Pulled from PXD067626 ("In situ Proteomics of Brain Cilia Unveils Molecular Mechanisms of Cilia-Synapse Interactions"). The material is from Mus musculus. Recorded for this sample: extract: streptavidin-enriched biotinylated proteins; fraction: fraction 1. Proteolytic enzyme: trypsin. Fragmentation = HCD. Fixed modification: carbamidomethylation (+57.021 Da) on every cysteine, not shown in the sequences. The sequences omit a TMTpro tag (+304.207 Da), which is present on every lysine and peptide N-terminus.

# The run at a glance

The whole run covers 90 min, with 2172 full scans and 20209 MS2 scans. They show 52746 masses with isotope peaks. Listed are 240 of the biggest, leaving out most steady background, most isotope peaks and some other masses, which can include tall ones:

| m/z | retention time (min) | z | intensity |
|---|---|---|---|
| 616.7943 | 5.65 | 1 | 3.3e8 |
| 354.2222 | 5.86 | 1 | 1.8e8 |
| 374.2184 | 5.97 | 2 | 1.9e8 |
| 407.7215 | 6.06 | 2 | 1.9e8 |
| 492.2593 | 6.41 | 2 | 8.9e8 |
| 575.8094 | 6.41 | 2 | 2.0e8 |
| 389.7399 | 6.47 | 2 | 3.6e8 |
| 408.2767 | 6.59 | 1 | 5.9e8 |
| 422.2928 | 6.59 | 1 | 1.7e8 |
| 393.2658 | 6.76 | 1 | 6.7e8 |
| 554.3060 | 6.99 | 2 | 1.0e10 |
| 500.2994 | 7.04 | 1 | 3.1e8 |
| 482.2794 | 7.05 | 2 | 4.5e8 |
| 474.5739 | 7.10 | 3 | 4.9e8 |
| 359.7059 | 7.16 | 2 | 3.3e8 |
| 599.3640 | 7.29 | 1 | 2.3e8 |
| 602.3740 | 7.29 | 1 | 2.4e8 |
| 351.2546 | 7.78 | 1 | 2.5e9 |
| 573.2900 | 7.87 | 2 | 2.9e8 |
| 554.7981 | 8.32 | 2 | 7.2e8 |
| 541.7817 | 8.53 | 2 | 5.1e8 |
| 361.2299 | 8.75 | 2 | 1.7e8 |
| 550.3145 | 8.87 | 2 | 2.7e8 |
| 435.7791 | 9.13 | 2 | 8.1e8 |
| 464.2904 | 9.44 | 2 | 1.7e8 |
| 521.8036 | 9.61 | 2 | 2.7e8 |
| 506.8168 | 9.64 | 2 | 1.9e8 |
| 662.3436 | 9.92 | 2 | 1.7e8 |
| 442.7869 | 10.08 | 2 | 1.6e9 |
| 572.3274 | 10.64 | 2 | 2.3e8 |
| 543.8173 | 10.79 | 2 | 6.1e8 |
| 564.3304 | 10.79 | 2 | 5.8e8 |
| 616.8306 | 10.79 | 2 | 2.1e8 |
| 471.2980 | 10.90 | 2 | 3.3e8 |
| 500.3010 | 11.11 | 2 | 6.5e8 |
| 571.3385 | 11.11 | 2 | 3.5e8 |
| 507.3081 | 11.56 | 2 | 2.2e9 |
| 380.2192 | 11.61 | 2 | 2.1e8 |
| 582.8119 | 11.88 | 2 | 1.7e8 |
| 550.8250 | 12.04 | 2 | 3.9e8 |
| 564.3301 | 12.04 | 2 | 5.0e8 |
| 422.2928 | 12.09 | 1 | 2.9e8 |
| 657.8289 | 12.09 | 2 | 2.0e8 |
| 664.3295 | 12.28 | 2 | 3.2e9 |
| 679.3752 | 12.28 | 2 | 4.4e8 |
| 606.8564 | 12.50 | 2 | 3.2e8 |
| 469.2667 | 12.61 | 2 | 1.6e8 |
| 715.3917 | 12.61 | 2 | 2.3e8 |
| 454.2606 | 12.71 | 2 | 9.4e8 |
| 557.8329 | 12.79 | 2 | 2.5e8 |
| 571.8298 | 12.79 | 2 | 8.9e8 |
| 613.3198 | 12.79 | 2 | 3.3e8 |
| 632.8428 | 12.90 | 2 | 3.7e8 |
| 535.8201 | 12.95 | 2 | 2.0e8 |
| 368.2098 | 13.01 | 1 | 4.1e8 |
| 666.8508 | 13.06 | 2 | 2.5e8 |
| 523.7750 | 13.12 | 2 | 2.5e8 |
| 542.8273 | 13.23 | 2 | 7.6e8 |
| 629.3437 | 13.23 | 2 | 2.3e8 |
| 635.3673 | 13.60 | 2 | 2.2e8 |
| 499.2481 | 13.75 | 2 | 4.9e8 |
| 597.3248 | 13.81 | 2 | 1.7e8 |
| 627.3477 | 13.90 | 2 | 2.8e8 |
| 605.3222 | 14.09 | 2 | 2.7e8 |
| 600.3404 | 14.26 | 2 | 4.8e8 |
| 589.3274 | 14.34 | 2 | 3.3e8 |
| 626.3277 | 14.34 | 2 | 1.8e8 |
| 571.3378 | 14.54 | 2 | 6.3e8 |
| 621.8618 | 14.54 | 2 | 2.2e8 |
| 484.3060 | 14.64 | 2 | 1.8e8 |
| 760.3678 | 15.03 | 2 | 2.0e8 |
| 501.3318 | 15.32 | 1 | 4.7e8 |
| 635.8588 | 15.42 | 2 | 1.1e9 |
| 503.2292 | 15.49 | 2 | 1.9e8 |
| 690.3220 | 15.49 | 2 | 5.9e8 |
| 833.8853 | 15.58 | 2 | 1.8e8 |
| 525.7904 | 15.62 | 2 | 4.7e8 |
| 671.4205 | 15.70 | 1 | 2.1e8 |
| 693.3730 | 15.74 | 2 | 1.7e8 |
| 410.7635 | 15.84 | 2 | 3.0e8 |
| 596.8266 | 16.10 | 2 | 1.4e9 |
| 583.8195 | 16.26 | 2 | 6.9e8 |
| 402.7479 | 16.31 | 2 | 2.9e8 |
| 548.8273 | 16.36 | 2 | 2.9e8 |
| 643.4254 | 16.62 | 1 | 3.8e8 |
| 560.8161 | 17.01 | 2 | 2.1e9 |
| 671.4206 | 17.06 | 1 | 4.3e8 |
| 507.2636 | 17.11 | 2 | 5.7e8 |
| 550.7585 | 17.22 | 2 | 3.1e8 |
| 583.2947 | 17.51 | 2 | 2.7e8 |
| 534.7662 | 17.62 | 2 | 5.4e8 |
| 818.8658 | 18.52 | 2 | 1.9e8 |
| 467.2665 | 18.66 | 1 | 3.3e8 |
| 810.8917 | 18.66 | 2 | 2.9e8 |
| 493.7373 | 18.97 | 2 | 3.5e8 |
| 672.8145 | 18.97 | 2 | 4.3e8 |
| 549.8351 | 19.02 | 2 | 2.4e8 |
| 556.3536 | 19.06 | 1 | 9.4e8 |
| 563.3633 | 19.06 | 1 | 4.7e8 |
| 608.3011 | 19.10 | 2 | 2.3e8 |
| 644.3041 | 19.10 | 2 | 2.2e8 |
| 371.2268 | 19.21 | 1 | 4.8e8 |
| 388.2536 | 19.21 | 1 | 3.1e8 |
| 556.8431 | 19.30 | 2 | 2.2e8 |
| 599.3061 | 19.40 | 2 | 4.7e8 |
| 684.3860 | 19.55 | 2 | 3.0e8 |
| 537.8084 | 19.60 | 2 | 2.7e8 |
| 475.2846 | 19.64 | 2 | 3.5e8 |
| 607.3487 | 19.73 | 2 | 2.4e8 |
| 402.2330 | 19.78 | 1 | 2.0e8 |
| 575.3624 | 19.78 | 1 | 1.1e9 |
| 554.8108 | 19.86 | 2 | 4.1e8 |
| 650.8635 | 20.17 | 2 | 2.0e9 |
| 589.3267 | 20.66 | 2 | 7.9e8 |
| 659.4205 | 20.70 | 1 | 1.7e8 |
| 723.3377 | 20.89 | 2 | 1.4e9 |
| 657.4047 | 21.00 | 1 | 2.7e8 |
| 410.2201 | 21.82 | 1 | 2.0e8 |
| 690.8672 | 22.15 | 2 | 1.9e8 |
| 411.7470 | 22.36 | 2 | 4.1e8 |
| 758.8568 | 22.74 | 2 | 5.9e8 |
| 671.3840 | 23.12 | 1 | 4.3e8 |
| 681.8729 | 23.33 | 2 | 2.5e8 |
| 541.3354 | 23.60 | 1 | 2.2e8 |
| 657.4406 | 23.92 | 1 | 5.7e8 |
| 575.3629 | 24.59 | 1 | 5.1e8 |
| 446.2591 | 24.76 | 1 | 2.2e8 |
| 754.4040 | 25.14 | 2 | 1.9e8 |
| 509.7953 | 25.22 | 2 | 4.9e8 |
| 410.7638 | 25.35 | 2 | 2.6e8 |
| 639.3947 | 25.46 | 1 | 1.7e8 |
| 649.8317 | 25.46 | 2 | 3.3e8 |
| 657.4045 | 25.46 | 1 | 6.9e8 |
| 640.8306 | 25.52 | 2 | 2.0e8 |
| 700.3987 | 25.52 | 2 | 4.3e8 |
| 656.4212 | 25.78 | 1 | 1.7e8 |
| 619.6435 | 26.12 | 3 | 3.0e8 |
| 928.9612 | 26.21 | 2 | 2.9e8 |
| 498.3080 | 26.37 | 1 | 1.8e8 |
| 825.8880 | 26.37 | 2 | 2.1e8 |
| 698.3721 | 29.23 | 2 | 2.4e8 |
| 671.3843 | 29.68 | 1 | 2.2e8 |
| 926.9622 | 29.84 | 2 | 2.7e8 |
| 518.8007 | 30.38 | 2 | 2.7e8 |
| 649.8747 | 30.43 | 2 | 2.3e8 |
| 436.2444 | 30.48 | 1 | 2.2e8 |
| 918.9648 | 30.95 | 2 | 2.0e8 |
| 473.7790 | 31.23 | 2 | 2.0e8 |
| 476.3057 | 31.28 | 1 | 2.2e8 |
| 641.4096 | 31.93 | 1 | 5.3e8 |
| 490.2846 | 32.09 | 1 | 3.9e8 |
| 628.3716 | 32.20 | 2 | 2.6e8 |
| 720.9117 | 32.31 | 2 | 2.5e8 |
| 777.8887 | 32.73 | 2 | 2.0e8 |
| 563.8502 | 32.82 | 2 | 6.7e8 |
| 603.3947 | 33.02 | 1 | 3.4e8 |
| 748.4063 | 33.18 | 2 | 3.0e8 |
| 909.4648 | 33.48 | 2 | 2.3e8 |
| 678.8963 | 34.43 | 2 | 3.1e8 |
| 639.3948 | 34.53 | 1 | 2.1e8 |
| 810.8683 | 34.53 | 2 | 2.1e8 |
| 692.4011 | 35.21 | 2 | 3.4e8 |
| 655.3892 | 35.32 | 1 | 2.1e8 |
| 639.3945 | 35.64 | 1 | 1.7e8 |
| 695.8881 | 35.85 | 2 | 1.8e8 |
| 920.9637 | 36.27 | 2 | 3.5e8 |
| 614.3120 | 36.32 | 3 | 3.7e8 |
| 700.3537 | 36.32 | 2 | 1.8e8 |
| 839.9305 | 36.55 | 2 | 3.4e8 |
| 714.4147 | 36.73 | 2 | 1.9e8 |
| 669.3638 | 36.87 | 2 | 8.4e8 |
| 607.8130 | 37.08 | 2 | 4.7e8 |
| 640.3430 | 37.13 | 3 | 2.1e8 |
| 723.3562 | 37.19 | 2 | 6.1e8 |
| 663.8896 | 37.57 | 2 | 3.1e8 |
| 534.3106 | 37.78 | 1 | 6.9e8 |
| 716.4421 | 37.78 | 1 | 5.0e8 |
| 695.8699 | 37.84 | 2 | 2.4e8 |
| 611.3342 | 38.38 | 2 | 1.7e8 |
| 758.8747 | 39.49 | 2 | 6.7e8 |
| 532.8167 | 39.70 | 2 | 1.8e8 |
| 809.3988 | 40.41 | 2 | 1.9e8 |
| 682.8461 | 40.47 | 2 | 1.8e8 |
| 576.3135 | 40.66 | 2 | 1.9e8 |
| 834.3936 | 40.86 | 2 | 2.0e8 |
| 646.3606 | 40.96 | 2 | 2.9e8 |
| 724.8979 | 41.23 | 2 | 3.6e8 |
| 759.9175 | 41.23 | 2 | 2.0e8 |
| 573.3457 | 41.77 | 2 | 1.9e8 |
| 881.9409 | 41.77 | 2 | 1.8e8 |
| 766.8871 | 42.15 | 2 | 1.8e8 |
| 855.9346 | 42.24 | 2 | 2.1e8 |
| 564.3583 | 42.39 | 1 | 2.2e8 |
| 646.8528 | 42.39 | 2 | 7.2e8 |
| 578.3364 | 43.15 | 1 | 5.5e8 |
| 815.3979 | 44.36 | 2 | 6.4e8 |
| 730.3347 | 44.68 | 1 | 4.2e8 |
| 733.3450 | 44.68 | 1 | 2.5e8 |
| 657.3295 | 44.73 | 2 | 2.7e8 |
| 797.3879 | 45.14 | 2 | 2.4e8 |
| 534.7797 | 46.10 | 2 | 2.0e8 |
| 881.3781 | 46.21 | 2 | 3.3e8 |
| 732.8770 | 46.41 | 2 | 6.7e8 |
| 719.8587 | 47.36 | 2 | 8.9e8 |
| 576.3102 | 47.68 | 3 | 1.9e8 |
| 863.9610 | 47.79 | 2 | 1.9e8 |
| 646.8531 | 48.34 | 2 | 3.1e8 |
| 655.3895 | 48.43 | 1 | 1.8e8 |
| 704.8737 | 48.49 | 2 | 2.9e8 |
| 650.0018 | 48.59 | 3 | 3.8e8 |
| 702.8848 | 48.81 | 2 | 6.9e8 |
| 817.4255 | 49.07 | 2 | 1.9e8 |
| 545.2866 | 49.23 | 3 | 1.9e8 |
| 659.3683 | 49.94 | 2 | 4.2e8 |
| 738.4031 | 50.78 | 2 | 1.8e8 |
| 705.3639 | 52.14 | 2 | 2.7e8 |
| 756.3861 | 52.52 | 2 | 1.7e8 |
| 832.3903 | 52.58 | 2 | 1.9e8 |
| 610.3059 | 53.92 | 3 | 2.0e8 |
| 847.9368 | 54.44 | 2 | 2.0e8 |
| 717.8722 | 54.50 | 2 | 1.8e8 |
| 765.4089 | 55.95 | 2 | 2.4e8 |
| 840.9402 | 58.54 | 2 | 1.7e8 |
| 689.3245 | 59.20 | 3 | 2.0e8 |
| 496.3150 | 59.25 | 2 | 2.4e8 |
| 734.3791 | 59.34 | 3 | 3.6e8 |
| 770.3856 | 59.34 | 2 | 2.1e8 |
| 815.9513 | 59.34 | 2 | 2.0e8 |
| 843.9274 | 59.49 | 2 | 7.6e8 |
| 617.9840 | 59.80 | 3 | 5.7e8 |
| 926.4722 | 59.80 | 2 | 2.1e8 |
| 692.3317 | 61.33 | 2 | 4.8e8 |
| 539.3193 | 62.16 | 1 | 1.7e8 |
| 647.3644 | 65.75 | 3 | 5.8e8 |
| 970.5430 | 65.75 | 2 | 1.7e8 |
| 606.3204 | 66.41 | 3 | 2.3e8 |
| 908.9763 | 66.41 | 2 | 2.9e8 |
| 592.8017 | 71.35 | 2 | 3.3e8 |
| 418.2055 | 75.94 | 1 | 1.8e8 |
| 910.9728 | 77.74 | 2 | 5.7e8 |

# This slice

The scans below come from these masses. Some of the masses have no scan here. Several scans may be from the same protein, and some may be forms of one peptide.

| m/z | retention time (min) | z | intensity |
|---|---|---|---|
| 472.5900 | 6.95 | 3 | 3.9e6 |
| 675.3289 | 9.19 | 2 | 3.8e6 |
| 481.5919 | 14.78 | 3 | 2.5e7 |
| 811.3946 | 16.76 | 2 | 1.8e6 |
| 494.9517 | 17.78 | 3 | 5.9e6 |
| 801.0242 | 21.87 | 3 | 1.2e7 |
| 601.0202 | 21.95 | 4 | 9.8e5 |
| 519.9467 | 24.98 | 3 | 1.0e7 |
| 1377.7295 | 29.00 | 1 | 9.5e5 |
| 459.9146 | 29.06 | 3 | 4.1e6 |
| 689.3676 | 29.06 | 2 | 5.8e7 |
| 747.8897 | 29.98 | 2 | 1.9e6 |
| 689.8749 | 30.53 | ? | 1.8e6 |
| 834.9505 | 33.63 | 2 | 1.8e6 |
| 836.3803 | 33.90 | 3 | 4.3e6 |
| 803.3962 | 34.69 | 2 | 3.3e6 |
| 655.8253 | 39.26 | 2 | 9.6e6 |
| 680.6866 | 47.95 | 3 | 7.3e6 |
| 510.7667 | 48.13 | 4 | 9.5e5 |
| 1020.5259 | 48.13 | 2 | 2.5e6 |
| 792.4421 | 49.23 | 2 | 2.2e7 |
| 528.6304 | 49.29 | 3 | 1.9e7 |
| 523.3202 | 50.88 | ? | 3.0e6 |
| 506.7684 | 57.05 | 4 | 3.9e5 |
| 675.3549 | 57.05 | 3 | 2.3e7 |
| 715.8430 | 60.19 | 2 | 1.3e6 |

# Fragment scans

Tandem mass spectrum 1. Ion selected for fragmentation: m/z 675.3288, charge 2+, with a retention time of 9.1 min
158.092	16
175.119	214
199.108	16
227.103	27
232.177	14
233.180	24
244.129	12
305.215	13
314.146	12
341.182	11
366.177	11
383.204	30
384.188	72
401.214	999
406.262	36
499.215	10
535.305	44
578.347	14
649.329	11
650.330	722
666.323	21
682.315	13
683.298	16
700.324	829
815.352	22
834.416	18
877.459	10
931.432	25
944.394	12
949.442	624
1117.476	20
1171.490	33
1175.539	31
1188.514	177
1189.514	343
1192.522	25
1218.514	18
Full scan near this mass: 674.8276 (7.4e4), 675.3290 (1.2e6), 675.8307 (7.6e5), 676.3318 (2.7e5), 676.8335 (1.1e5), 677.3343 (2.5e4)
Peak labels: 175.119 -> y1 +R, 401.214 -> y3 +PE, 700.324 -> y6 +PSD, 815.352 -> y7 +D, 944.394 -> y8 +E, 406.262 -> b1 +T, 535.305 -> b2 +E, 650.330 -> b3 +D, 834.416 -> b5 +PS, 949.442 -> b6 +D, 1175.539 -> b8 +PE, 158.092 -> y1-17, 383.204 -> y3-18, 384.188 -> y3-17, 499.215 -> y4-17, 682.315 -> y6-18, 683.298 -> y6-17, 931.432 -> b6-18, 666.323 -> p-18(2+), 199.108 -> int PE-28, 227.103 -> int PE, 305.215 -> tag ion
Possible sequences:
- TEDPSDPER (prob. 99%)

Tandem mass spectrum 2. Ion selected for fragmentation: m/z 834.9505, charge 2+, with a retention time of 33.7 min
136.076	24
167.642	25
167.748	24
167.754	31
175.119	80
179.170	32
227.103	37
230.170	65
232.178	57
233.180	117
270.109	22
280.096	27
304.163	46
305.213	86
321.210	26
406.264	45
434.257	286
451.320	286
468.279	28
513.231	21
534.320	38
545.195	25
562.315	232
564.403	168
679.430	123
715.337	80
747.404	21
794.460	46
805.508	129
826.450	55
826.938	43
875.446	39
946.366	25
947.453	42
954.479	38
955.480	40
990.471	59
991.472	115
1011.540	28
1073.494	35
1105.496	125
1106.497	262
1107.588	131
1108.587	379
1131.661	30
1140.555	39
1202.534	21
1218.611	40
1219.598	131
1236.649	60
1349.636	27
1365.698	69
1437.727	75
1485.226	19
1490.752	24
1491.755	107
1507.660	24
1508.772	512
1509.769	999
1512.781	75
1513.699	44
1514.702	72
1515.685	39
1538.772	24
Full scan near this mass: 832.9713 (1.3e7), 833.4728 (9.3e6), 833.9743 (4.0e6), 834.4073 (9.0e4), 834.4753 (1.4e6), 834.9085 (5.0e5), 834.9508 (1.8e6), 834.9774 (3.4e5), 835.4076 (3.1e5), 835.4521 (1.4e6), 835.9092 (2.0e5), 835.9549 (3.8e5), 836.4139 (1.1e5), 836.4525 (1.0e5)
Peak labels: 451.320 -> y1 +K, 564.403 -> y2 +I, 679.430 -> y3 +D, 794.460 -> y4 +D, 1107.588 -> y7 +PSE, 434.257 -> b1 +E, 562.315 -> b2 +Q, 875.446 -> b5 +PSE, 990.471 -> b6 +D, 1105.496 -> b7 +D, 1218.611 -> y8-17, 406.264 -> a1, 534.320 -> a2, 305.213 -> tag ion
Possible sequences:
- EQPSEDDIK (prob. 99%)

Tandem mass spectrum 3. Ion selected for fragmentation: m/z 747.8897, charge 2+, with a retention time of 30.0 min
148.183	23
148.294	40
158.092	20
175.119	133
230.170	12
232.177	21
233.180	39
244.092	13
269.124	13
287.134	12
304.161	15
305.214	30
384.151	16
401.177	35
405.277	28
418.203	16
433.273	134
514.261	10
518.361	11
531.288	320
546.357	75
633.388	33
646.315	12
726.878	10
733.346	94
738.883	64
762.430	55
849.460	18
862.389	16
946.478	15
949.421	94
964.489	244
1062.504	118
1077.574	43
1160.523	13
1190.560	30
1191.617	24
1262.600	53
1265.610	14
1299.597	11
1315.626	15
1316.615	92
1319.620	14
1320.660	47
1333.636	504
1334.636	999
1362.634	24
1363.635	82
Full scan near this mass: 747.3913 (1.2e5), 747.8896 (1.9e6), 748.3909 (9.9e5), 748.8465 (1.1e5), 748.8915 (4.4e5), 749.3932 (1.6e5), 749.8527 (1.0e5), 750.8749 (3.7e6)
Peak labels: 175.119 -> y1 +R, 304.161 -> y2 +E, 418.203 -> y3 +N, 531.288 -> y4 +L, 646.315 -> y5 +D, 733.346 -> y6 +S, 862.389 -> y7 +E, 949.421 -> y8 +S, 1062.504 -> y9 +I, 433.273 -> b1 +Q, 546.357 -> b2 +I, 633.388 -> b3 +S, 762.430 -> b4 +E, 849.460 -> b5 +S, 964.489 -> b6 +D, 1077.574 -> b7 +L, 1191.617 -> b8 +N, 1320.660 -> b9 +E, 158.092 -> y1-17, 287.134 -> y2-17, 401.177 -> y3-17, 514.261 -> y4-17, 946.478 -> b6-18, 405.277 -> a1, 518.361 -> a2, 738.883 -> p-18(2+), 244.092 -> int NE, 305.214 -> tag ion
Possible sequences:
- QISESDLNER (prob. 99%)

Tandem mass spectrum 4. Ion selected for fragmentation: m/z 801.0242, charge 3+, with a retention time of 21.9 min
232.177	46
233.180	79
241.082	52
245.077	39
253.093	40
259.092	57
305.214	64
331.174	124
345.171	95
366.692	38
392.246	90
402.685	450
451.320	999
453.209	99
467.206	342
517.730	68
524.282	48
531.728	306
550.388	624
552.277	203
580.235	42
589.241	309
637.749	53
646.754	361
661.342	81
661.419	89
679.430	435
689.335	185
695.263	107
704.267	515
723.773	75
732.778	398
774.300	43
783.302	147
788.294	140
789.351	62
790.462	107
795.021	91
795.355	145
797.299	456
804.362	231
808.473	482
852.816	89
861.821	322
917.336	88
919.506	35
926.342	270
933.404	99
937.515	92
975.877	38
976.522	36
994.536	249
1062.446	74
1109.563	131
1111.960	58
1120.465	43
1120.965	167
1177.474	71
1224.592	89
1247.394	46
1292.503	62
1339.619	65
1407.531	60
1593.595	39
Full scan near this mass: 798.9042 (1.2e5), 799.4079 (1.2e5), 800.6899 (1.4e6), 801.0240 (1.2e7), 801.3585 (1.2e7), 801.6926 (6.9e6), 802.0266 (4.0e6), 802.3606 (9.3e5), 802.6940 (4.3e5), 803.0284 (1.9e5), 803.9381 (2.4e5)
Peak labels: 451.320 -> y1 +K, 550.388 -> y2 +V, 679.430 -> y3 +E, 808.473 -> y4 +E, 937.515 -> y5 +E, 994.536 -> y6 +G, 1109.563 -> y7 +D, 1224.592 -> y8 +D, 1339.619 -> y9 +D, 392.246 -> b1 +S, 552.277 -> b2 +C, 689.335 -> b3 +H, 345.171 -> b3(2+), 804.362 -> b4 +D, 402.685 -> b4(2+), 933.404 -> b5 +E, 467.206 -> b5(2+), 1062.446 -> b6 +E, 531.728 -> b6(2+), 1177.474 -> b7 +D, 589.241 -> b7(2+), 1292.503 -> b8 +D, 646.754 -> b8(2+), 1407.531 -> b9 +D, 704.267 -> b9(2+), 732.778 -> b10(2+) +G, 1593.595 -> b11 +E, 797.299 -> b11(2+), 861.821 -> b12(2+) +E, 926.342 -> b13(2+) +E, 975.877 -> b14(2+) +V, 661.419 -> y3-18, 790.462 -> y4-18, 919.506 -> y5-18, 976.522 -> y6-18, 580.235 -> b7-18(2+), 637.749 -> b8-18(2+), 695.263 -> b9-18(2+), 723.773 -> b10-18(2+), 788.294 -> b11-18(2+), 852.816 -> b12-18(2+), 917.336 -> b13-18(2+), 524.282 -> a2, 661.342 -> a3, 795.021 -> p-18(3+), 795.355 -> p-17(3+), 241.082 -> int EE-18, 245.077 -> int DE, 253.093 -> int HD, 259.092 -> int EE, 305.214 -> tag ion
Possible sequences:
- SCHDEEDDDGEEEVK (prob. 99%)

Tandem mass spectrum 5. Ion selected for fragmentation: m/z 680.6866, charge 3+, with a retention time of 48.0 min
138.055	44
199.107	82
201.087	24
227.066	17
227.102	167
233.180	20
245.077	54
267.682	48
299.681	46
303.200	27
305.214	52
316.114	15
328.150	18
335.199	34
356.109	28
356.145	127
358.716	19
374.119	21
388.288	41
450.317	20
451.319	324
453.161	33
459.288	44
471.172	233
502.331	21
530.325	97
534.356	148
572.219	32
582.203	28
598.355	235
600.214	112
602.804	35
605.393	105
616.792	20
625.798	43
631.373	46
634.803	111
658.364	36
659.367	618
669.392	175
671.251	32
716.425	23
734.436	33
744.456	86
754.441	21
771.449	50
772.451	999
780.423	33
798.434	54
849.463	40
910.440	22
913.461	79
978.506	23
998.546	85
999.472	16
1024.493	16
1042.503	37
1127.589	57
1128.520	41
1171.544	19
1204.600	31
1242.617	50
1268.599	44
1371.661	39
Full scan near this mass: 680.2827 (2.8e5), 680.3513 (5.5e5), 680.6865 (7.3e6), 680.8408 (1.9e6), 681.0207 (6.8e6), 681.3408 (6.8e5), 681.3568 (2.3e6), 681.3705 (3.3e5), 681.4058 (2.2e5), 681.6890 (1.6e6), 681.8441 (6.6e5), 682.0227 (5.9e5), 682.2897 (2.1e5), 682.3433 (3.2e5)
Peak labels: 451.319 -> y1 +K, 598.355 -> y2 +M[Oxidation], 299.681 -> y2(2+), 669.392 -> y3 +A, 335.199 -> y3(2+), 798.434 -> y4 +E, 913.461 -> y5 +D, 1042.503 -> y6 +E, 1171.544 -> y7 +E, 1268.599 -> y8 +P, 634.803 -> y8(2+), 459.288 -> b2 +PG, 530.325 -> b3 +A, 659.367 -> b4 +E, 772.451 -> b5 +L, 998.546 -> b7 +PE, 1127.589 -> b8 +E, 1242.617 -> b9 +D, 1371.661 -> b10 +E, 534.356 -> y2-64, 267.682 -> y2-64(2+), 605.393 -> y3-64, 303.200 -> y3-64(2+), 734.436 -> y4-64, 780.423 -> y4-18, 849.463 -> y5-64, 978.506 -> y6-64, 1024.493 -> y6-18, 1204.600 -> y8-64, 602.804 -> y8-64(2+), 625.798 -> y8-18(2+), 754.441 -> b5-18, 502.331 -> a3, 631.373 -> a4, 744.456 -> a5, 199.107 -> int PE-28, 201.087 -> int AE, 227.066 -> int ED-18, 227.102 -> int PE, 245.077 -> int ED, 316.114 -> int DEA, 356.109 -> int EED-18, 356.145 -> int PEE, 374.119 -> int EED, 471.172 -> int PEED, 600.214 -> int PEEDE, 671.251 -> int PEEDEA, 305.214 -> tag ion
Possible sequences:
- PGAELPEEDEAM[Oxidation]K (prob. 99%)

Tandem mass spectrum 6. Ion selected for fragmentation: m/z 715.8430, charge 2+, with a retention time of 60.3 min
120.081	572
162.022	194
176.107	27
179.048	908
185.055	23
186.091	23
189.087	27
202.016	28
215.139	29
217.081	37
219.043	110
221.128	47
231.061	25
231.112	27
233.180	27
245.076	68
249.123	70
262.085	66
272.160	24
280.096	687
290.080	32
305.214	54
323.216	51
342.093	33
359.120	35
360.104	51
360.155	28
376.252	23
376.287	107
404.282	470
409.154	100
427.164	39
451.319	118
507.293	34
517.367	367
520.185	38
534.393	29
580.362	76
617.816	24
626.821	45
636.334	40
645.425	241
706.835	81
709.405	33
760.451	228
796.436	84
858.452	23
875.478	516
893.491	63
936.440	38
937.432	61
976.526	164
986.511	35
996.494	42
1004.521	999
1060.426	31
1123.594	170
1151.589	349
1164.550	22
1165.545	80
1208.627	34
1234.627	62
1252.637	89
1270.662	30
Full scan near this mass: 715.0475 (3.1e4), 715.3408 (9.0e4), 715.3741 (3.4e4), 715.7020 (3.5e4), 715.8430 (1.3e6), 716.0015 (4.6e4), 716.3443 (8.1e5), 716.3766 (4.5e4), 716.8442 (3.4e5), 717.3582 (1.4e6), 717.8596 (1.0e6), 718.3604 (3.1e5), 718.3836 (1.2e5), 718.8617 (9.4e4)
Peak labels: 179.048 -> y1 +C, 280.096 -> y2 +T, 427.164 -> y3 +F, 404.282 -> b1 +V, 517.367 -> b2 +L, 645.425 -> b3 +Q, 760.451 -> b4 +D, 875.478 -> b5 +D, 1004.521 -> b6 +E, 1151.589 -> b7 +F, 1252.637 -> b8 +T, 262.085 -> y2-18, 409.154 -> y3-18, 858.452 -> b5-17, 986.511 -> b6-18, 1234.627 -> b8-18, 376.287 -> a1, 976.526 -> a6, 1123.594 -> a7, 706.835 -> p-18(2+), 217.081 -> int DE-28, 221.128 -> int FT-28, 231.061 -> int DD, 231.112 -> int FT-18, 245.076 -> int DE, 249.123 -> int FT, 342.093 -> int DDE-18, 359.120 -> int QDD, 360.104 -> int DDE, 120.081 -> Imm-F, 305.214 -> tag ion
Possible sequences:
- VLQDDEFTC (prob. 99%)

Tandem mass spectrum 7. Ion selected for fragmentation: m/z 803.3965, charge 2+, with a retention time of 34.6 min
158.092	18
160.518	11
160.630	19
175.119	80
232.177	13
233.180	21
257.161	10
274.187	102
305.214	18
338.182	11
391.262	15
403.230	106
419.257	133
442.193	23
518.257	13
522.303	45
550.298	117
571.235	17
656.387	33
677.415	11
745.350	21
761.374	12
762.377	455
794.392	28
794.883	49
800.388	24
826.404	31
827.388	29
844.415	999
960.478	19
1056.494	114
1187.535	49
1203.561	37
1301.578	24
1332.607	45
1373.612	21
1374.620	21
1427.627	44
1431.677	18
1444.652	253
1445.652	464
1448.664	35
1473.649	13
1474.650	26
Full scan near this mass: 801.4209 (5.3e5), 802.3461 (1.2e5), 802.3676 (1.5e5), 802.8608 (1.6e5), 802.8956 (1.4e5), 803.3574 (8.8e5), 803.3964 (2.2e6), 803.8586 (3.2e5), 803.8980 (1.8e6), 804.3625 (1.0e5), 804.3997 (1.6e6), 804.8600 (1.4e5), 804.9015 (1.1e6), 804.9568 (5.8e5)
Peak labels: 175.119 -> y1 +R, 274.187 -> y2 +V, 403.230 -> y3 +E, 518.257 -> y4 +D, 844.415 -> y7 +PTQ, 1056.494 -> y9 +PD, 1187.535 -> y10 +M, 419.257 -> b1 +N, 550.298 -> b2 +M, 762.377 -> b4 +PD, 960.478 -> b6 +PT, 1203.561 -> b8 +QD, 1332.607 -> b9 +E, 1431.677 -> b10 +V, 158.092 -> y1-17, 257.161 -> y2-17, 826.404 -> y7-18, 827.388 -> y7-17, 745.350 -> b4-17, 391.262 -> a1, 522.303 -> a2, 794.392 -> p-18(2+), 794.883 -> p-17(2+), 442.193 -> int DPTQ, 571.235 -> int PTQDE, 305.214 -> tag ion
Possible sequences:
- NMPDPTQDEVR (prob. 99%)

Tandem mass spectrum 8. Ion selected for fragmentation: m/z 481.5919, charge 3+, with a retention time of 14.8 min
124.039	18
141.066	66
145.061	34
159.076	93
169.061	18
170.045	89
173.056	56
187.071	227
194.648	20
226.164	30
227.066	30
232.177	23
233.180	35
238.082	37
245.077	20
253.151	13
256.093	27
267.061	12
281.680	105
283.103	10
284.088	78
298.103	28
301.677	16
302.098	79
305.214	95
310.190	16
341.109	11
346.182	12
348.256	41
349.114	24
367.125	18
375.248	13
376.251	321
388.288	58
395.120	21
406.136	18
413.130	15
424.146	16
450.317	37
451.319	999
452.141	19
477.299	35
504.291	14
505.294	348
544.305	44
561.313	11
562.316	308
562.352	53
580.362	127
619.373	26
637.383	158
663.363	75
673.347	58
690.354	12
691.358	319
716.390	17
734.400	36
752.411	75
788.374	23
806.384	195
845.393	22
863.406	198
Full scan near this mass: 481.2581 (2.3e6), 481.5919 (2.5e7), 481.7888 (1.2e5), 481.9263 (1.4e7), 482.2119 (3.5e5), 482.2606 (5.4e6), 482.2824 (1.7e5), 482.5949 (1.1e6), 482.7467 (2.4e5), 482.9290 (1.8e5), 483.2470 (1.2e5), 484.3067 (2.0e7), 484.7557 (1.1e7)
Peak labels: 451.319 -> y1 +K, 226.164 -> y1(2+), 580.362 -> y2 +E, 637.383 -> y3 +G, 752.411 -> y4 +D, 376.251 -> b1 +A, 505.294 -> b2 +E, 562.316 -> b3 +G, 691.358 -> b4 +E, 806.384 -> b5 +D, 863.406 -> b6 +G, 562.352 -> y2-18, 281.680 -> y2-18(2+), 619.373 -> y3-18, 310.190 -> y3-18(2+), 734.400 -> y4-18, 544.305 -> b3-18, 673.347 -> b4-18, 788.374 -> b5-18, 845.393 -> b6-18, 348.256 -> a1, 477.299 -> a2, 663.363 -> a4, 145.061 -> int DG-28, 159.076 -> int EG-28, 169.061 -> int EG-18, 173.056 -> int DG, 187.071 -> int EG, 227.066 -> int ED-18, 245.077 -> int ED, 284.088 -> int GED-18, 302.098 -> int GED, 305.214 -> tag ion
Possible sequences:
- AEGEDGEK (prob. 99%)

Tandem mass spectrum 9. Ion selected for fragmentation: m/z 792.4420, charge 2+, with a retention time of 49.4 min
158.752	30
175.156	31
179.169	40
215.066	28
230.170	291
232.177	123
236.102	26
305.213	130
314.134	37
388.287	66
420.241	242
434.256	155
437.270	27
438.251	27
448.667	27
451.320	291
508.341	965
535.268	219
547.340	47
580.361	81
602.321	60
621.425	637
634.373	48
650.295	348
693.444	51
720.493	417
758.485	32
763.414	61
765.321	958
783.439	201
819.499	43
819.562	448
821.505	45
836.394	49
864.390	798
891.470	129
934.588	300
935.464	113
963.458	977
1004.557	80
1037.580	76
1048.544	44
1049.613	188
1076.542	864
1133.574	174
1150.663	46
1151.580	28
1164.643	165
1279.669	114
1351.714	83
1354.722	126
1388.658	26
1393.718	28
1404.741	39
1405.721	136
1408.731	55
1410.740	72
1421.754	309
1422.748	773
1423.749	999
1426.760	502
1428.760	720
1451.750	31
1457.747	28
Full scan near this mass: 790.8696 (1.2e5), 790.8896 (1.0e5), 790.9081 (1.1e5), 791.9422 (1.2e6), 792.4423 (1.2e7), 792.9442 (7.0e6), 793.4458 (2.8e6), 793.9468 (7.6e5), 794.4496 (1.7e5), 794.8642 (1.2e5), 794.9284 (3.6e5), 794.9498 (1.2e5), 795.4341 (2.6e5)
Peak labels: 451.320 -> y1 +K, 508.341 -> y2 +G, 621.425 -> y3 +I, 720.493 -> y4 +V, 819.562 -> y5 +V, 934.588 -> y6 +D, 1049.613 -> y7 +D, 1164.643 -> y8 +D, 420.241 -> b1 +D, 535.268 -> b2 +D, 650.295 -> b3 +D, 765.321 -> b4 +D, 864.390 -> b5 +V, 963.458 -> b6 +V, 1076.542 -> b7 +I, 1133.574 -> b8 +G, 836.394 -> a5, 935.464 -> a6, 1048.544 -> a7, 783.439 -> p-18(2+), 305.213 -> tag ion
Possible sequences:
- DDDDVVIGK (prob. 99%)

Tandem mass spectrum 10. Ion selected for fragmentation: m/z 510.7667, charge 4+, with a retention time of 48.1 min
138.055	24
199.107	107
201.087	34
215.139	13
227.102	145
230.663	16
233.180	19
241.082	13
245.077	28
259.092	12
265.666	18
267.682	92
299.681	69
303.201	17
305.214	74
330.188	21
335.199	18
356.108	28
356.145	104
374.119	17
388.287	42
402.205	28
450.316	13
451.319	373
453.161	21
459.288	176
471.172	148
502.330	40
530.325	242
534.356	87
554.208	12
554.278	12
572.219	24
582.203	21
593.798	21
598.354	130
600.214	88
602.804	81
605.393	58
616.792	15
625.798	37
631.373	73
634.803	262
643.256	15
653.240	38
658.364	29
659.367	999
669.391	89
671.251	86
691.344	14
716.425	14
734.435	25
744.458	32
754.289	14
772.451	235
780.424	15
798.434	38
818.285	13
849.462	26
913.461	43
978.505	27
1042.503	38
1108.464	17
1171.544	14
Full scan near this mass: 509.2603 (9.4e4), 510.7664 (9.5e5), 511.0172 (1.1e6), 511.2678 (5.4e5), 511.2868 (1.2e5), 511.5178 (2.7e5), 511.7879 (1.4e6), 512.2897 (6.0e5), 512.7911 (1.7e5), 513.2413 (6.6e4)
Same neutral mass as scan 5, at another charge and at about the same time. Recurring here: scan 5's y2(2+), y3, y3(2+), y4, y5, y6, y7 and y8(2+).
Peak labels: 451.319 -> y1 +K, 598.354 -> y2 +M[Oxidation], 299.681 -> y2(2+), 669.391 -> y3 +A, 335.199 -> y3(2+), 798.434 -> y4 +E, 913.461 -> y5 +D, 1042.503 -> y6 +E, 1171.544 -> y7 +E, 634.803 -> y8(2+) +P, 691.344 -> y9(2+) +L, 459.288 -> b2 +PG, 530.325 -> b3 +A, 659.367 -> b4 +E, 772.451 -> b5 +L, 534.356 -> y2-64, 267.682 -> y2-64(2+), 605.393 -> y3-64, 303.201 -> y3-64(2+), 734.435 -> y4-64, 780.424 -> y4-18, 849.462 -> y5-64, 978.505 -> y6-64, 602.804 -> y8-64(2+), 625.798 -> y8-18(2+), 502.330 -> a3, 631.373 -> a4, 744.458 -> a5, 199.107 -> int PE-28, 201.087 -> int AE, 227.102 -> int PE, 241.082 -> int EE-18, 245.077 -> int ED, 259.092 -> int EE, 356.108 -> int EED-18, 356.145 -> int PEE, 374.119 -> int EED, 471.172 -> int PEED, 600.214 -> int PEEDE, 671.251 -> int PEEDEA, 305.214 -> tag ion
Possible sequences:
- PGAELPEEDEAM[Oxidation]K (prob. 99%)

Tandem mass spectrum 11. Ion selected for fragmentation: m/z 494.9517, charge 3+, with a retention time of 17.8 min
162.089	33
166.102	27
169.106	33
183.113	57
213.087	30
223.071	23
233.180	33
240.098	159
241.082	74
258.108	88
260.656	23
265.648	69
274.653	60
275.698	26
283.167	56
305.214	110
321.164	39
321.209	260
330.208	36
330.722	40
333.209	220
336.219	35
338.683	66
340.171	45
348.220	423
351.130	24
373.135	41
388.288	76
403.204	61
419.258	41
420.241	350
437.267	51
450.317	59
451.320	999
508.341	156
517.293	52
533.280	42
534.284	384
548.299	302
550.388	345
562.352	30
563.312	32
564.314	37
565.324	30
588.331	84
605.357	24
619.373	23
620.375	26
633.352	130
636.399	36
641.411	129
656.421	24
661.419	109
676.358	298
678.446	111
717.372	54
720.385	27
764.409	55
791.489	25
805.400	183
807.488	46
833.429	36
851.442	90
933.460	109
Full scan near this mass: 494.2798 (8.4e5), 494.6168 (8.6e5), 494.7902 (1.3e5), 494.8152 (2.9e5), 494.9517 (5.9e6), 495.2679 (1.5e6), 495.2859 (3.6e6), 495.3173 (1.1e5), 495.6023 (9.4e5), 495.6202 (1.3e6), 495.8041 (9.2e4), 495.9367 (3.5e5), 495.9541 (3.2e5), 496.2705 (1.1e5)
Peak labels: 451.320 -> y1 +K, 550.388 -> y2 +V, 275.698 -> y2(2+), 678.446 -> y3 +Q, 807.488 -> y4 +E, 420.241 -> b1 +D, 548.299 -> b2 +Q, 676.358 -> b3 +Q, 805.400 -> b4 +E, 933.460 -> b5 +Q, 661.419 -> y3-17, 240.098 -> int QE-18, 258.108 -> int QE, 305.214 -> tag ion
Possible sequences:
- DQQEQVK (prob. 99%)

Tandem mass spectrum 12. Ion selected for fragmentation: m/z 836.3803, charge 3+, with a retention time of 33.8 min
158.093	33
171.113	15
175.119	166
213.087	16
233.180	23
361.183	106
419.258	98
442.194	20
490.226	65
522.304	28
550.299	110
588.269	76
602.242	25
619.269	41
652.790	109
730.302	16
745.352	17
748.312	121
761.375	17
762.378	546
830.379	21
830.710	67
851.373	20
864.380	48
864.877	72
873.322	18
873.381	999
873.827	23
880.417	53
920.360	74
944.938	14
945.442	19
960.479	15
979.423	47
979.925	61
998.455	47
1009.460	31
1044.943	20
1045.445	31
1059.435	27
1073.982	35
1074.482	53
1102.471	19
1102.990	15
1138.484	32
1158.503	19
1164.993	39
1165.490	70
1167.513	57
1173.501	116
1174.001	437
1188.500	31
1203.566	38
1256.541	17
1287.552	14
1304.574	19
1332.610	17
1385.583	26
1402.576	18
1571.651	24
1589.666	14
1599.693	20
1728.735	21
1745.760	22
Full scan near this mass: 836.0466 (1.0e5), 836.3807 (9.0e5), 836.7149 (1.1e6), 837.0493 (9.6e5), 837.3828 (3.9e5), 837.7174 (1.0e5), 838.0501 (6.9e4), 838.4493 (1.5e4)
Compared with scan 7, the neutral mass is about 901.34 Da heavier. Shared peaks include that scan's b1, b2, b4, b6, b8, b9 and y1. Moved by the same mass: scan 7's y3 to 1304.574 (y11 here), y7 to 1745.760 (y15 here).
Peak labels: 175.119 -> y1 +R, 361.183 -> y3 +GE, 490.226 -> y4 +E, 619.269 -> y5 +E, 748.312 -> y6 +E, 920.360 -> y8 +GD, 588.269 -> y10(2+) +VR, 1304.574 -> y11 +E, 652.790 -> y11(2+), 1745.760 -> y15, 873.381 -> y15(2+), 979.423 -> y17(2+) +PD, 1044.943 -> y18(2+) +M, 419.258 -> b1 +N, 550.299 -> b2 +M, 762.378 -> b4 +PD, 960.479 -> b6 +PT, 1203.566 -> b8 +QD, 1332.610 -> b9 +E, 880.417 -> b13(2+), 944.938 -> b14(2+) +E, 1009.460 -> b15(2+) +E, 1073.982 -> b16(2+) +E, 158.093 -> y1-17, 602.242 -> y5-17, 730.302 -> y6-18, 1059.435 -> y9-17, 1158.503 -> y10-17, 1287.552 -> y11-17, 1402.576 -> y12-17, 1728.735 -> y15-17, 864.380 -> y15-18(2+), 864.877 -> y15-17(2+), 745.352 -> b4-17, 522.304 -> a2, 830.379 -> p-18(3+), 830.710 -> p-17(3+), 213.087 -> int PD, 442.194 -> int DPTQ, 945.442 -> b14(2+) 13C, 979.925 -> y17(2+) 13C, 1045.445 -> y18(2+) 13C, 1074.482 -> b16(2+) 13C
Possible sequences:
- NMPDPTQDEVRGDEEEGER (prob. 99%)

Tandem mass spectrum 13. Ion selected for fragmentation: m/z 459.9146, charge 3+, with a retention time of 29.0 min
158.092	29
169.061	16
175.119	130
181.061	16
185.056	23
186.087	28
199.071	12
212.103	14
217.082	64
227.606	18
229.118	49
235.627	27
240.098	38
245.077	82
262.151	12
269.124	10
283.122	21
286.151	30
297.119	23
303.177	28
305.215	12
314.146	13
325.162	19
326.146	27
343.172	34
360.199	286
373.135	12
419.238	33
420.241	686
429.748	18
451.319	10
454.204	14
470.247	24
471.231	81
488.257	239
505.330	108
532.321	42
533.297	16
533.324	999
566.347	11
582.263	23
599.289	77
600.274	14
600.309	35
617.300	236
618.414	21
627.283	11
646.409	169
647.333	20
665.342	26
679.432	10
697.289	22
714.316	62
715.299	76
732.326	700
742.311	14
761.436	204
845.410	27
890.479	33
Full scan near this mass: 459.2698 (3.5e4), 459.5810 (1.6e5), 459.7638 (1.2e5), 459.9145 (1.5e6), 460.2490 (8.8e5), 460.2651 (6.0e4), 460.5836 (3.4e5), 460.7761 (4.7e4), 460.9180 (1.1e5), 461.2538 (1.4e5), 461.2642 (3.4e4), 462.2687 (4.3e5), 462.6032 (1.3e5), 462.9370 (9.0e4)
Peak labels: 175.119 -> y1 +R, 303.177 -> y2 +Q, 360.199 -> y3 +G, 488.257 -> y4 +Q, 617.300 -> y5 +E, 732.326 -> y6 +D, 845.410 -> y7 +I, 420.241 -> b1 +D, 533.324 -> b2 +I, 646.409 -> b3 +I, 761.436 -> b4 +D, 890.479 -> b5 +E, 158.092 -> y1-17, 286.151 -> y2-17, 343.172 -> y3-17, 470.247 -> y4-18, 471.231 -> y4-17, 599.289 -> y5-18, 600.274 -> y5-17, 714.316 -> y6-18, 715.299 -> y6-17, 505.330 -> a2, 618.414 -> a3, 186.087 -> int QG, 217.082 -> int DE-28, 229.118 -> int ID, 245.077 -> int DE, 314.146 -> int QGQ, 373.135 -> int DEQ, 305.215 -> tag ion
Possible sequences:
- DIIDEQGQR (prob. 99%)

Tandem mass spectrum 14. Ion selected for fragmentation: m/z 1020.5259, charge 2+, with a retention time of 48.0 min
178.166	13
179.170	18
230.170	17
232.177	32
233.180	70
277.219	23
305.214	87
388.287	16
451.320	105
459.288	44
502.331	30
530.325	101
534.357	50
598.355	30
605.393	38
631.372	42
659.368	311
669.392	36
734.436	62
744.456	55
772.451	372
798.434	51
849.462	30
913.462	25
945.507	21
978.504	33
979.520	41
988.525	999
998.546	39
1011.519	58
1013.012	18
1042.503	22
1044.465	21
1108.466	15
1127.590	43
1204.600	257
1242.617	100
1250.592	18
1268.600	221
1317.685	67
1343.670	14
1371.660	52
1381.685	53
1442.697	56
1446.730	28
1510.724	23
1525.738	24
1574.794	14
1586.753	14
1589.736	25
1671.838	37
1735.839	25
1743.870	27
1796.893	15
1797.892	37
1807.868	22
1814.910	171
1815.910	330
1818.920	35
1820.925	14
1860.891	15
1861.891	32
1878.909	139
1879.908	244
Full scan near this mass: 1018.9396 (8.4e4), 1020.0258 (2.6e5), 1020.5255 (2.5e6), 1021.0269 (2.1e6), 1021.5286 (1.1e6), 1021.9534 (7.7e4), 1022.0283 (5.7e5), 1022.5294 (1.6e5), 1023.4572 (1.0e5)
Same neutral mass as scan 10, in a different charge state and at about the same time. The peaks in common include scan 10's b4, b5, y1, y2, y3, y4, y5 and y6.
Peak labels: 451.320 -> y1 +K, 598.355 -> y2 +M[Oxidation], 669.392 -> y3 +A, 798.434 -> y4 +E, 913.462 -> y5 +D, 1042.503 -> y6 +E, 1268.600 -> y8 +PE, 1381.685 -> y9 +L, 1510.724 -> y10 +E, 459.288 -> b2 +PG, 530.325 -> b3 +A, 659.368 -> b4 +E, 772.451 -> b5 +L, 998.546 -> b7 +PE, 1127.590 -> b8 +E, 1242.617 -> b9 +D, 1371.660 -> b10 +E, 1442.697 -> b11 +A, 1589.736 -> b12 +M[Oxidation], 534.357 -> y2-64, 605.393 -> y3-64, 734.436 -> y4-64, 849.462 -> y5-64, 978.504 -> y6-64, 1204.600 -> y8-64, 1250.592 -> y8-18, 1317.685 -> y9-64, 1446.730 -> y10-64, 1574.794 -> y12-64, 1525.738 -> b12-64, 502.331 -> a3, 631.372 -> a4, 744.456 -> a5, 1343.670 -> a10, 988.525 -> p-64(2+), 1011.519 -> p-18(2+), 305.214 -> tag ion
Possible sequences:
- PGAELPEEDEAM[Oxidation]K (prob. 99%)

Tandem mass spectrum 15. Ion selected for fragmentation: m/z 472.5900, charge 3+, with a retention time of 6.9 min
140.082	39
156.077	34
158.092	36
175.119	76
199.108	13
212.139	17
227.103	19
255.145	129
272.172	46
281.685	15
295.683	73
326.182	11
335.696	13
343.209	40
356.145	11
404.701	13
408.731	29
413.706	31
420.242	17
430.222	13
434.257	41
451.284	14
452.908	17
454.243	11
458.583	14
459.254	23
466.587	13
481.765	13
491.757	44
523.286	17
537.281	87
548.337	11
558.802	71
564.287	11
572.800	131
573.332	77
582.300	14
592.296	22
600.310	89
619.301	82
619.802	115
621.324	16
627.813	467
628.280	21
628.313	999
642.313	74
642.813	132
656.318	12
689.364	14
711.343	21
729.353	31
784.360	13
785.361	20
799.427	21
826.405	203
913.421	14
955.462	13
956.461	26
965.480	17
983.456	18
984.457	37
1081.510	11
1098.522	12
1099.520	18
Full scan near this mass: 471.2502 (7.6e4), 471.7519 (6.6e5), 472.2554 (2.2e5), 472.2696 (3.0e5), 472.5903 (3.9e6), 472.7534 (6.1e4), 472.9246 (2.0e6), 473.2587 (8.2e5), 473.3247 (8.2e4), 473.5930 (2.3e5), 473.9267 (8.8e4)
Peak labels: 175.119 -> y1 +R, 272.172 -> y2 +P, 343.209 -> y3 +A, 600.310 -> y5 +EQ, 729.353 -> y6 +E, 826.405 -> y7 +P, 413.706 -> y7(2+), 491.757 -> y8(2+) +R, 434.257 -> b1 +E, 295.683 -> b2(2+) +R, 408.731 -> b4(2+) +PE, 537.281 -> b6(2+) +EQ, 572.800 -> b7(2+) +A, 621.324 -> b8(2+) +P, 158.092 -> y1-17, 255.145 -> y2-17, 326.182 -> y3-17, 454.243 -> y4-17, 582.300 -> y5-18, 711.343 -> y6-18, 404.701 -> y7-18(2+), 965.480 -> y8-17, 573.332 -> b2-17, 335.696 -> b3-17(2+), 799.427 -> b4-17, 564.287 -> b7-17(2+), 466.587 -> p-18(3+), 356.145 -> int PEE
Possible sequences:
- ERPEEQAPR (prob. 99%)

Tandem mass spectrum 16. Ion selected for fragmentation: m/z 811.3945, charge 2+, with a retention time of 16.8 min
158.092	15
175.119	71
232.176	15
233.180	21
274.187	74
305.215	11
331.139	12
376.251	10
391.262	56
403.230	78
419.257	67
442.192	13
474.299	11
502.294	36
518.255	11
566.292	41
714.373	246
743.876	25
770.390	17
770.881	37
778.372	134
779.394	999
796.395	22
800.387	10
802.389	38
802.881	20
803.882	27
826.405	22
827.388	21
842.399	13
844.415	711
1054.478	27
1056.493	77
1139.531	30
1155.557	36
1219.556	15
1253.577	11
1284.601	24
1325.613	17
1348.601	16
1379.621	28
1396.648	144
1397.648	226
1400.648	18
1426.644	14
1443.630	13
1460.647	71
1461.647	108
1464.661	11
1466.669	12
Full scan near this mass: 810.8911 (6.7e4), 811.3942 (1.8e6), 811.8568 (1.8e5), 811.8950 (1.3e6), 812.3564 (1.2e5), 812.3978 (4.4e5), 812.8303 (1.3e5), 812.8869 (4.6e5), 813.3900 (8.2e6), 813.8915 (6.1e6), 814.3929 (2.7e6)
Compared with scan 7, this peptide measures about 16.00 Da heavier. Shared peaks include that scan's b1, y1, y2, y3, y4, y7 and y9. Moved by the same mass: scan 7's b2 to 566.292, b4 to 778.372, b8 to 1219.556, b9 to 1348.601.
Peak labels: 175.119 -> y1 +R, 274.187 -> y2 +V, 403.230 -> y3 +E, 518.255 -> y4 +D, 844.415 -> y7 +PTQ, 1056.493 -> y9 +PD, 419.257 -> b1 +N, 566.292 -> b2 +M[Oxidation], 778.372 -> b4 +PD, 1219.556 -> b8, 1348.601 -> b9 +E, 158.092 -> y1-17, 826.405 -> y7-18, 827.388 -> y7-17, 1139.531 -> y10-64, 502.294 -> b2-64, 714.373 -> b4-64, 1155.557 -> b8-64, 1284.601 -> b9-64, 391.262 -> a1, 779.394 -> p-64(2+), 802.389 -> p-18(2+), 802.881 -> p-17(2+), 442.192 -> int DPTQ, 305.215 -> tag ion
Possible sequences:
- NM[Oxidation]PDPTQDEVR (prob. 99%)

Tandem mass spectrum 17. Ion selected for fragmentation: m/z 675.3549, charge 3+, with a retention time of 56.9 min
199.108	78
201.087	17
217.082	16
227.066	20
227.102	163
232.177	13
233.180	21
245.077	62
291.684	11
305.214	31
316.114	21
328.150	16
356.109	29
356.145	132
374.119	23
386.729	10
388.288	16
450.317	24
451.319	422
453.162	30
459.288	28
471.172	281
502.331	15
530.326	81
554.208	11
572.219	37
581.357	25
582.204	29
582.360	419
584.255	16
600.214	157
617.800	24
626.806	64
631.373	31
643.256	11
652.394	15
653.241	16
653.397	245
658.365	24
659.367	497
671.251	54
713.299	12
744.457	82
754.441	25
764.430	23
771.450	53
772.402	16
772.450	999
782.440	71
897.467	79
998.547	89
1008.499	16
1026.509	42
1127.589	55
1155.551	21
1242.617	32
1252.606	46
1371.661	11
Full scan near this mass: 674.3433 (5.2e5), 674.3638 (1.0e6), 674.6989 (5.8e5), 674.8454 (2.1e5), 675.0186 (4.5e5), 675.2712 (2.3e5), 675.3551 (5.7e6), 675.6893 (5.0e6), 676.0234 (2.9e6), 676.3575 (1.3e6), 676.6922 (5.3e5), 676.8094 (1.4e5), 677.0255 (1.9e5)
Relative to scan 14, the neutral mass is about 15.99 Da lighter. Recurring here: that scan's b3, b4, b5, b7, b8, b9, b10 and y1. Shifted by that mass: that scan's y2 to 582.360, y3 to 653.397, y4 to 782.440, y5 to 897.467, y6 to 1026.509.
Peak labels: 451.319 -> y1 +K, 582.360 -> y2 +M, 291.684 -> y2(2+), 653.397 -> y3 +A, 782.440 -> y4 +E, 897.467 -> y5 +D, 1026.509 -> y6 +E, 1155.551 -> y7 +E, 1252.606 -> y8 +P, 626.806 -> y8(2+), 459.288 -> b2 +PG, 530.326 -> b3 +A, 659.367 -> b4 +E, 772.450 -> b5 +L, 998.547 -> b7 +PE, 1127.589 -> b8 +E, 1242.617 -> b9 +D, 1371.661 -> b10 +E, 764.430 -> y4-18, 1008.499 -> y6-18, 617.800 -> y8-18(2+), 754.441 -> b5-18, 502.331 -> a3, 631.373 -> a4, 744.457 -> a5, 199.108 -> int PE-28, 201.087 -> int AE, 217.082 -> int ED-28, 227.066 -> int ED-18, 227.102 -> int PE, 245.077 -> int ED, 316.114 -> int DEA, 356.109 -> int EED-18, 356.145 -> int PEE, 374.119 -> int EED, 471.172 -> int PEED, 600.214 -> int PEEDE, 671.251 -> int PEEDEA, 305.214 -> tag ion
Possible sequences:
- PGAELPEEDEAMK (prob. 99%)

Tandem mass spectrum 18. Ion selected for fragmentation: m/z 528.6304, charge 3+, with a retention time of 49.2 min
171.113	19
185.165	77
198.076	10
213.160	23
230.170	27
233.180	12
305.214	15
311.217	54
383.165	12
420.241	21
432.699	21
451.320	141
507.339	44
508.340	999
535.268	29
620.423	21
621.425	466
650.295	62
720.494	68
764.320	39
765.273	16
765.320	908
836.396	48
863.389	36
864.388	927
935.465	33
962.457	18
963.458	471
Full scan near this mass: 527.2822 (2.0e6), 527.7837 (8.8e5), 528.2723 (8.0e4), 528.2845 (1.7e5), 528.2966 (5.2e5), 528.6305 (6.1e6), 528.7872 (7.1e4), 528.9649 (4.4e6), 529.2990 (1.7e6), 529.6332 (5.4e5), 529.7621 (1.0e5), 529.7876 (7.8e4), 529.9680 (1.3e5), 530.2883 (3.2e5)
The same neutral mass as scan 9, in a different charge state and at about the same time. Shared peaks include that scan's b3, b4, b5, b6, y1, y2, y3 and y4.
Peak labels: 451.320 -> y1 +K, 508.340 -> y2 +G, 621.425 -> y3 +I, 311.217 -> y3(2+), 720.494 -> y4 +V, 420.241 -> b1 +D, 535.268 -> b2 +D, 650.295 -> b3 +D, 765.320 -> b4 +D, 864.388 -> b5 +V, 963.458 -> b6 +V, 836.396 -> a5, 935.465 -> a6, 171.113 -> int IG, 185.165 -> int VI-28, 213.160 -> int VI, 305.214 -> tag ion
Possible sequences:
- DDDDVVIGK (prob. 99%)

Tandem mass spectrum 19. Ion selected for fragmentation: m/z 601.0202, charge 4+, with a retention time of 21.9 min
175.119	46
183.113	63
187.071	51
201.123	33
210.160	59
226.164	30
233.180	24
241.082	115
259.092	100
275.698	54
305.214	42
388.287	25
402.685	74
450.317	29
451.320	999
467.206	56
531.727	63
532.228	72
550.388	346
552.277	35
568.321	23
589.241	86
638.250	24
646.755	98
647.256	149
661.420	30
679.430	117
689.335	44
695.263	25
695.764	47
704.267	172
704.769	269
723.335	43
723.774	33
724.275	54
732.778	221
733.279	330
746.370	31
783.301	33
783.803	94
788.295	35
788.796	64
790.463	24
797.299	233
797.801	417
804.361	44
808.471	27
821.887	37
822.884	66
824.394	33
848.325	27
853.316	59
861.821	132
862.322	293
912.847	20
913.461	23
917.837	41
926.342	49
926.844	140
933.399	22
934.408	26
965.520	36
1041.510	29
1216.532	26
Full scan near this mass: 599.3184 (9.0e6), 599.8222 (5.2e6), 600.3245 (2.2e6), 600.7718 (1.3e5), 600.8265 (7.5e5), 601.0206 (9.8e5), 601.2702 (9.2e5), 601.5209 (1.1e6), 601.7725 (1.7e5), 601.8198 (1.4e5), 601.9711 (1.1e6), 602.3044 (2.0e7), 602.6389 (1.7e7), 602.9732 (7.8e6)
Same neutral mass as scan 4, in a different charge state and at about the same time. The peaks in common include scan 4's b10(2+), b11(2+), b12(2+), b13(2+), y1, y2, y3 and y4.
Peak labels: 451.320 -> y1 +K, 226.164 -> y1(2+), 550.388 -> y2 +V, 275.698 -> y2(2+), 679.430 -> y3 +E, 808.471 -> y4 +E, 552.277 -> b2 +SC, 689.335 -> b3 +H, 804.361 -> b4 +D, 402.685 -> b4(2+), 933.399 -> b5 +E, 467.206 -> b5(2+), 531.727 -> b6(2+) +E, 589.241 -> b7(2+) +D, 646.755 -> b8(2+) +D, 704.267 -> b9(2+) +D, 732.778 -> b10(2+) +G, 797.299 -> b11(2+) +E, 861.821 -> b12(2+) +E, 926.342 -> b13(2+) +E, 661.420 -> y3-18, 790.463 -> y4-18, 695.263 -> b9-18(2+), 723.774 -> b10-18(2+), 788.295 -> b11-18(2+), 187.071 -> int GE, 241.082 -> int EE-18, 259.092 -> int EE, 305.214 -> tag ion, 532.228 -> b6(2+) 13C, 647.256 -> b8(2+) 13C, 704.769 -> b9(2+) 13C, 724.275 -> b10-18(2+) 13C, 733.279 -> b10(2+) 13C, 788.796 -> b11-18(2+) 13C, 797.801 -> b11(2+) 13C, 934.408 -> b5 13C
Possible sequences:
- SCHDEEDDDGEEEVK (prob. 99%)

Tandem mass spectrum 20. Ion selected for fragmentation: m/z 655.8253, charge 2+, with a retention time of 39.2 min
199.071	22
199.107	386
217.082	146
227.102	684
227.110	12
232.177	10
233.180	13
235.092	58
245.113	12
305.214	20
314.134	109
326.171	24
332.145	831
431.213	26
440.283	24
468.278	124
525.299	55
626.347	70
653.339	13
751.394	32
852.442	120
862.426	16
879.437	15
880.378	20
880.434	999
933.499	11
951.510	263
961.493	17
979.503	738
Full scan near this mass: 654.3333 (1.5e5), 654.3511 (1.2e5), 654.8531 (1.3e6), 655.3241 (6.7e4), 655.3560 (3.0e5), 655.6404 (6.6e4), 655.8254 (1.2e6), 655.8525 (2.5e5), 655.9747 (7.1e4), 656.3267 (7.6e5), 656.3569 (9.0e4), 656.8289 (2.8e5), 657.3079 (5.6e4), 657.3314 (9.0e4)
Peak labels: 235.092 -> y2 +ES, 332.145 -> y3 +P, 431.213 -> y4 +V, 468.278 -> b1 +Y, 525.299 -> b2 +G, 751.394 -> b4 +EP, 880.434 -> b5 +E, 979.503 -> b6 +V, 217.082 -> y2-18, 314.134 -> y3-18, 862.426 -> b5-18, 961.493 -> b6-18, 440.283 -> a1, 626.347 -> a3, 852.442 -> a5, 951.510 -> a6, 199.107 -> int EP-28, 227.102 -> int EP, 326.171 -> int PEV, 305.214 -> tag ion
Possible sequences:
- YGEPEVPES (prob. 99%)

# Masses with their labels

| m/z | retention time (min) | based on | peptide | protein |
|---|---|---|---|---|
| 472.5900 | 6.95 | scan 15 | ERPEEQAPR | Ryr2 |
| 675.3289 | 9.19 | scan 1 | TEDPSDPER | Ryr2 |
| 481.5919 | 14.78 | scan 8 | AEGEDGEK | Ryr2 |
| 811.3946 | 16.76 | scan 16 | NM[Oxidation]PDPTQDEVR | Ryr2 |
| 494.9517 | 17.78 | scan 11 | DQQEQVK | Ryr2 (or a close relative) |
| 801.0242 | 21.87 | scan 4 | SCHDEEDDDGEEEVK | Ryr2 |
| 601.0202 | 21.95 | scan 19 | SCHDEEDDDGEEEVK | Ryr2 |
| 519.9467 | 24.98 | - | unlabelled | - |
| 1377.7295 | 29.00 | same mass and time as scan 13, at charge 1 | DIIDEQGQR | Ryr2 |
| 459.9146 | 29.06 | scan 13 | DIIDEQGQR | Ryr2 |
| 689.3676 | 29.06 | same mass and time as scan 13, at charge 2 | DIIDEQGQR | Ryr2 |
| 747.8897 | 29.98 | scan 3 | QISESDLNER | Ryr2 |
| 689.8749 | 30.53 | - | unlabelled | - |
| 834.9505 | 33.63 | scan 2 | EQPSEDDIK | Ryr2 (or a close relative) |
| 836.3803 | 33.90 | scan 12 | NMPDPTQDEVRGDEEEGER | Ryr2 |
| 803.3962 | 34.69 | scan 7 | NMPDPTQDEVR | Ryr2 |
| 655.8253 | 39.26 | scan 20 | YGEPEVPES | Ryr2 |
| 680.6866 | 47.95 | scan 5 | PGAELPEEDEAM[Oxidation]K | Ryr2 |
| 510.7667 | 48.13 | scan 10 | PGAELPEEDEAM[Oxidation]K | Ryr2 |
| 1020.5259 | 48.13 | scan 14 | PGAELPEEDEAM[Oxidation]K | Ryr2 |
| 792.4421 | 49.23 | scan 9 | DDDDVVIGK | Arpc2 |
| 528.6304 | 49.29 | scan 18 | DDDDVVIGK | Arpc2 |
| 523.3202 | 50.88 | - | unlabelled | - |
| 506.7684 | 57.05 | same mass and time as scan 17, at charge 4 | PGAELPEEDEAMK | Ryr2 |
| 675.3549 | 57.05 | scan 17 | PGAELPEEDEAMK | Ryr2 |
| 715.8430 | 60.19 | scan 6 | VLQDDEFTC | Ryr2 |

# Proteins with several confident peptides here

- Scans 1, 2, 3, 4, 5, 6, 7, 8, 10, 11, 12, 13, 14, 15, 16, 17, 19 and 20: 13 peptides of Ryanodine receptor 2 (Ryr2, E9Q401). These scans cover residues 3537-3545, 3646-3658, 3697-3711, 3828-3836, 3895-3903, 4204-4213, 4223-4231, 4332-4350, 4440-4447, 4468-4476, 4618-4626 and 4874-4880 of its 4966 residues. 2 of the peptides could also come from a close relative.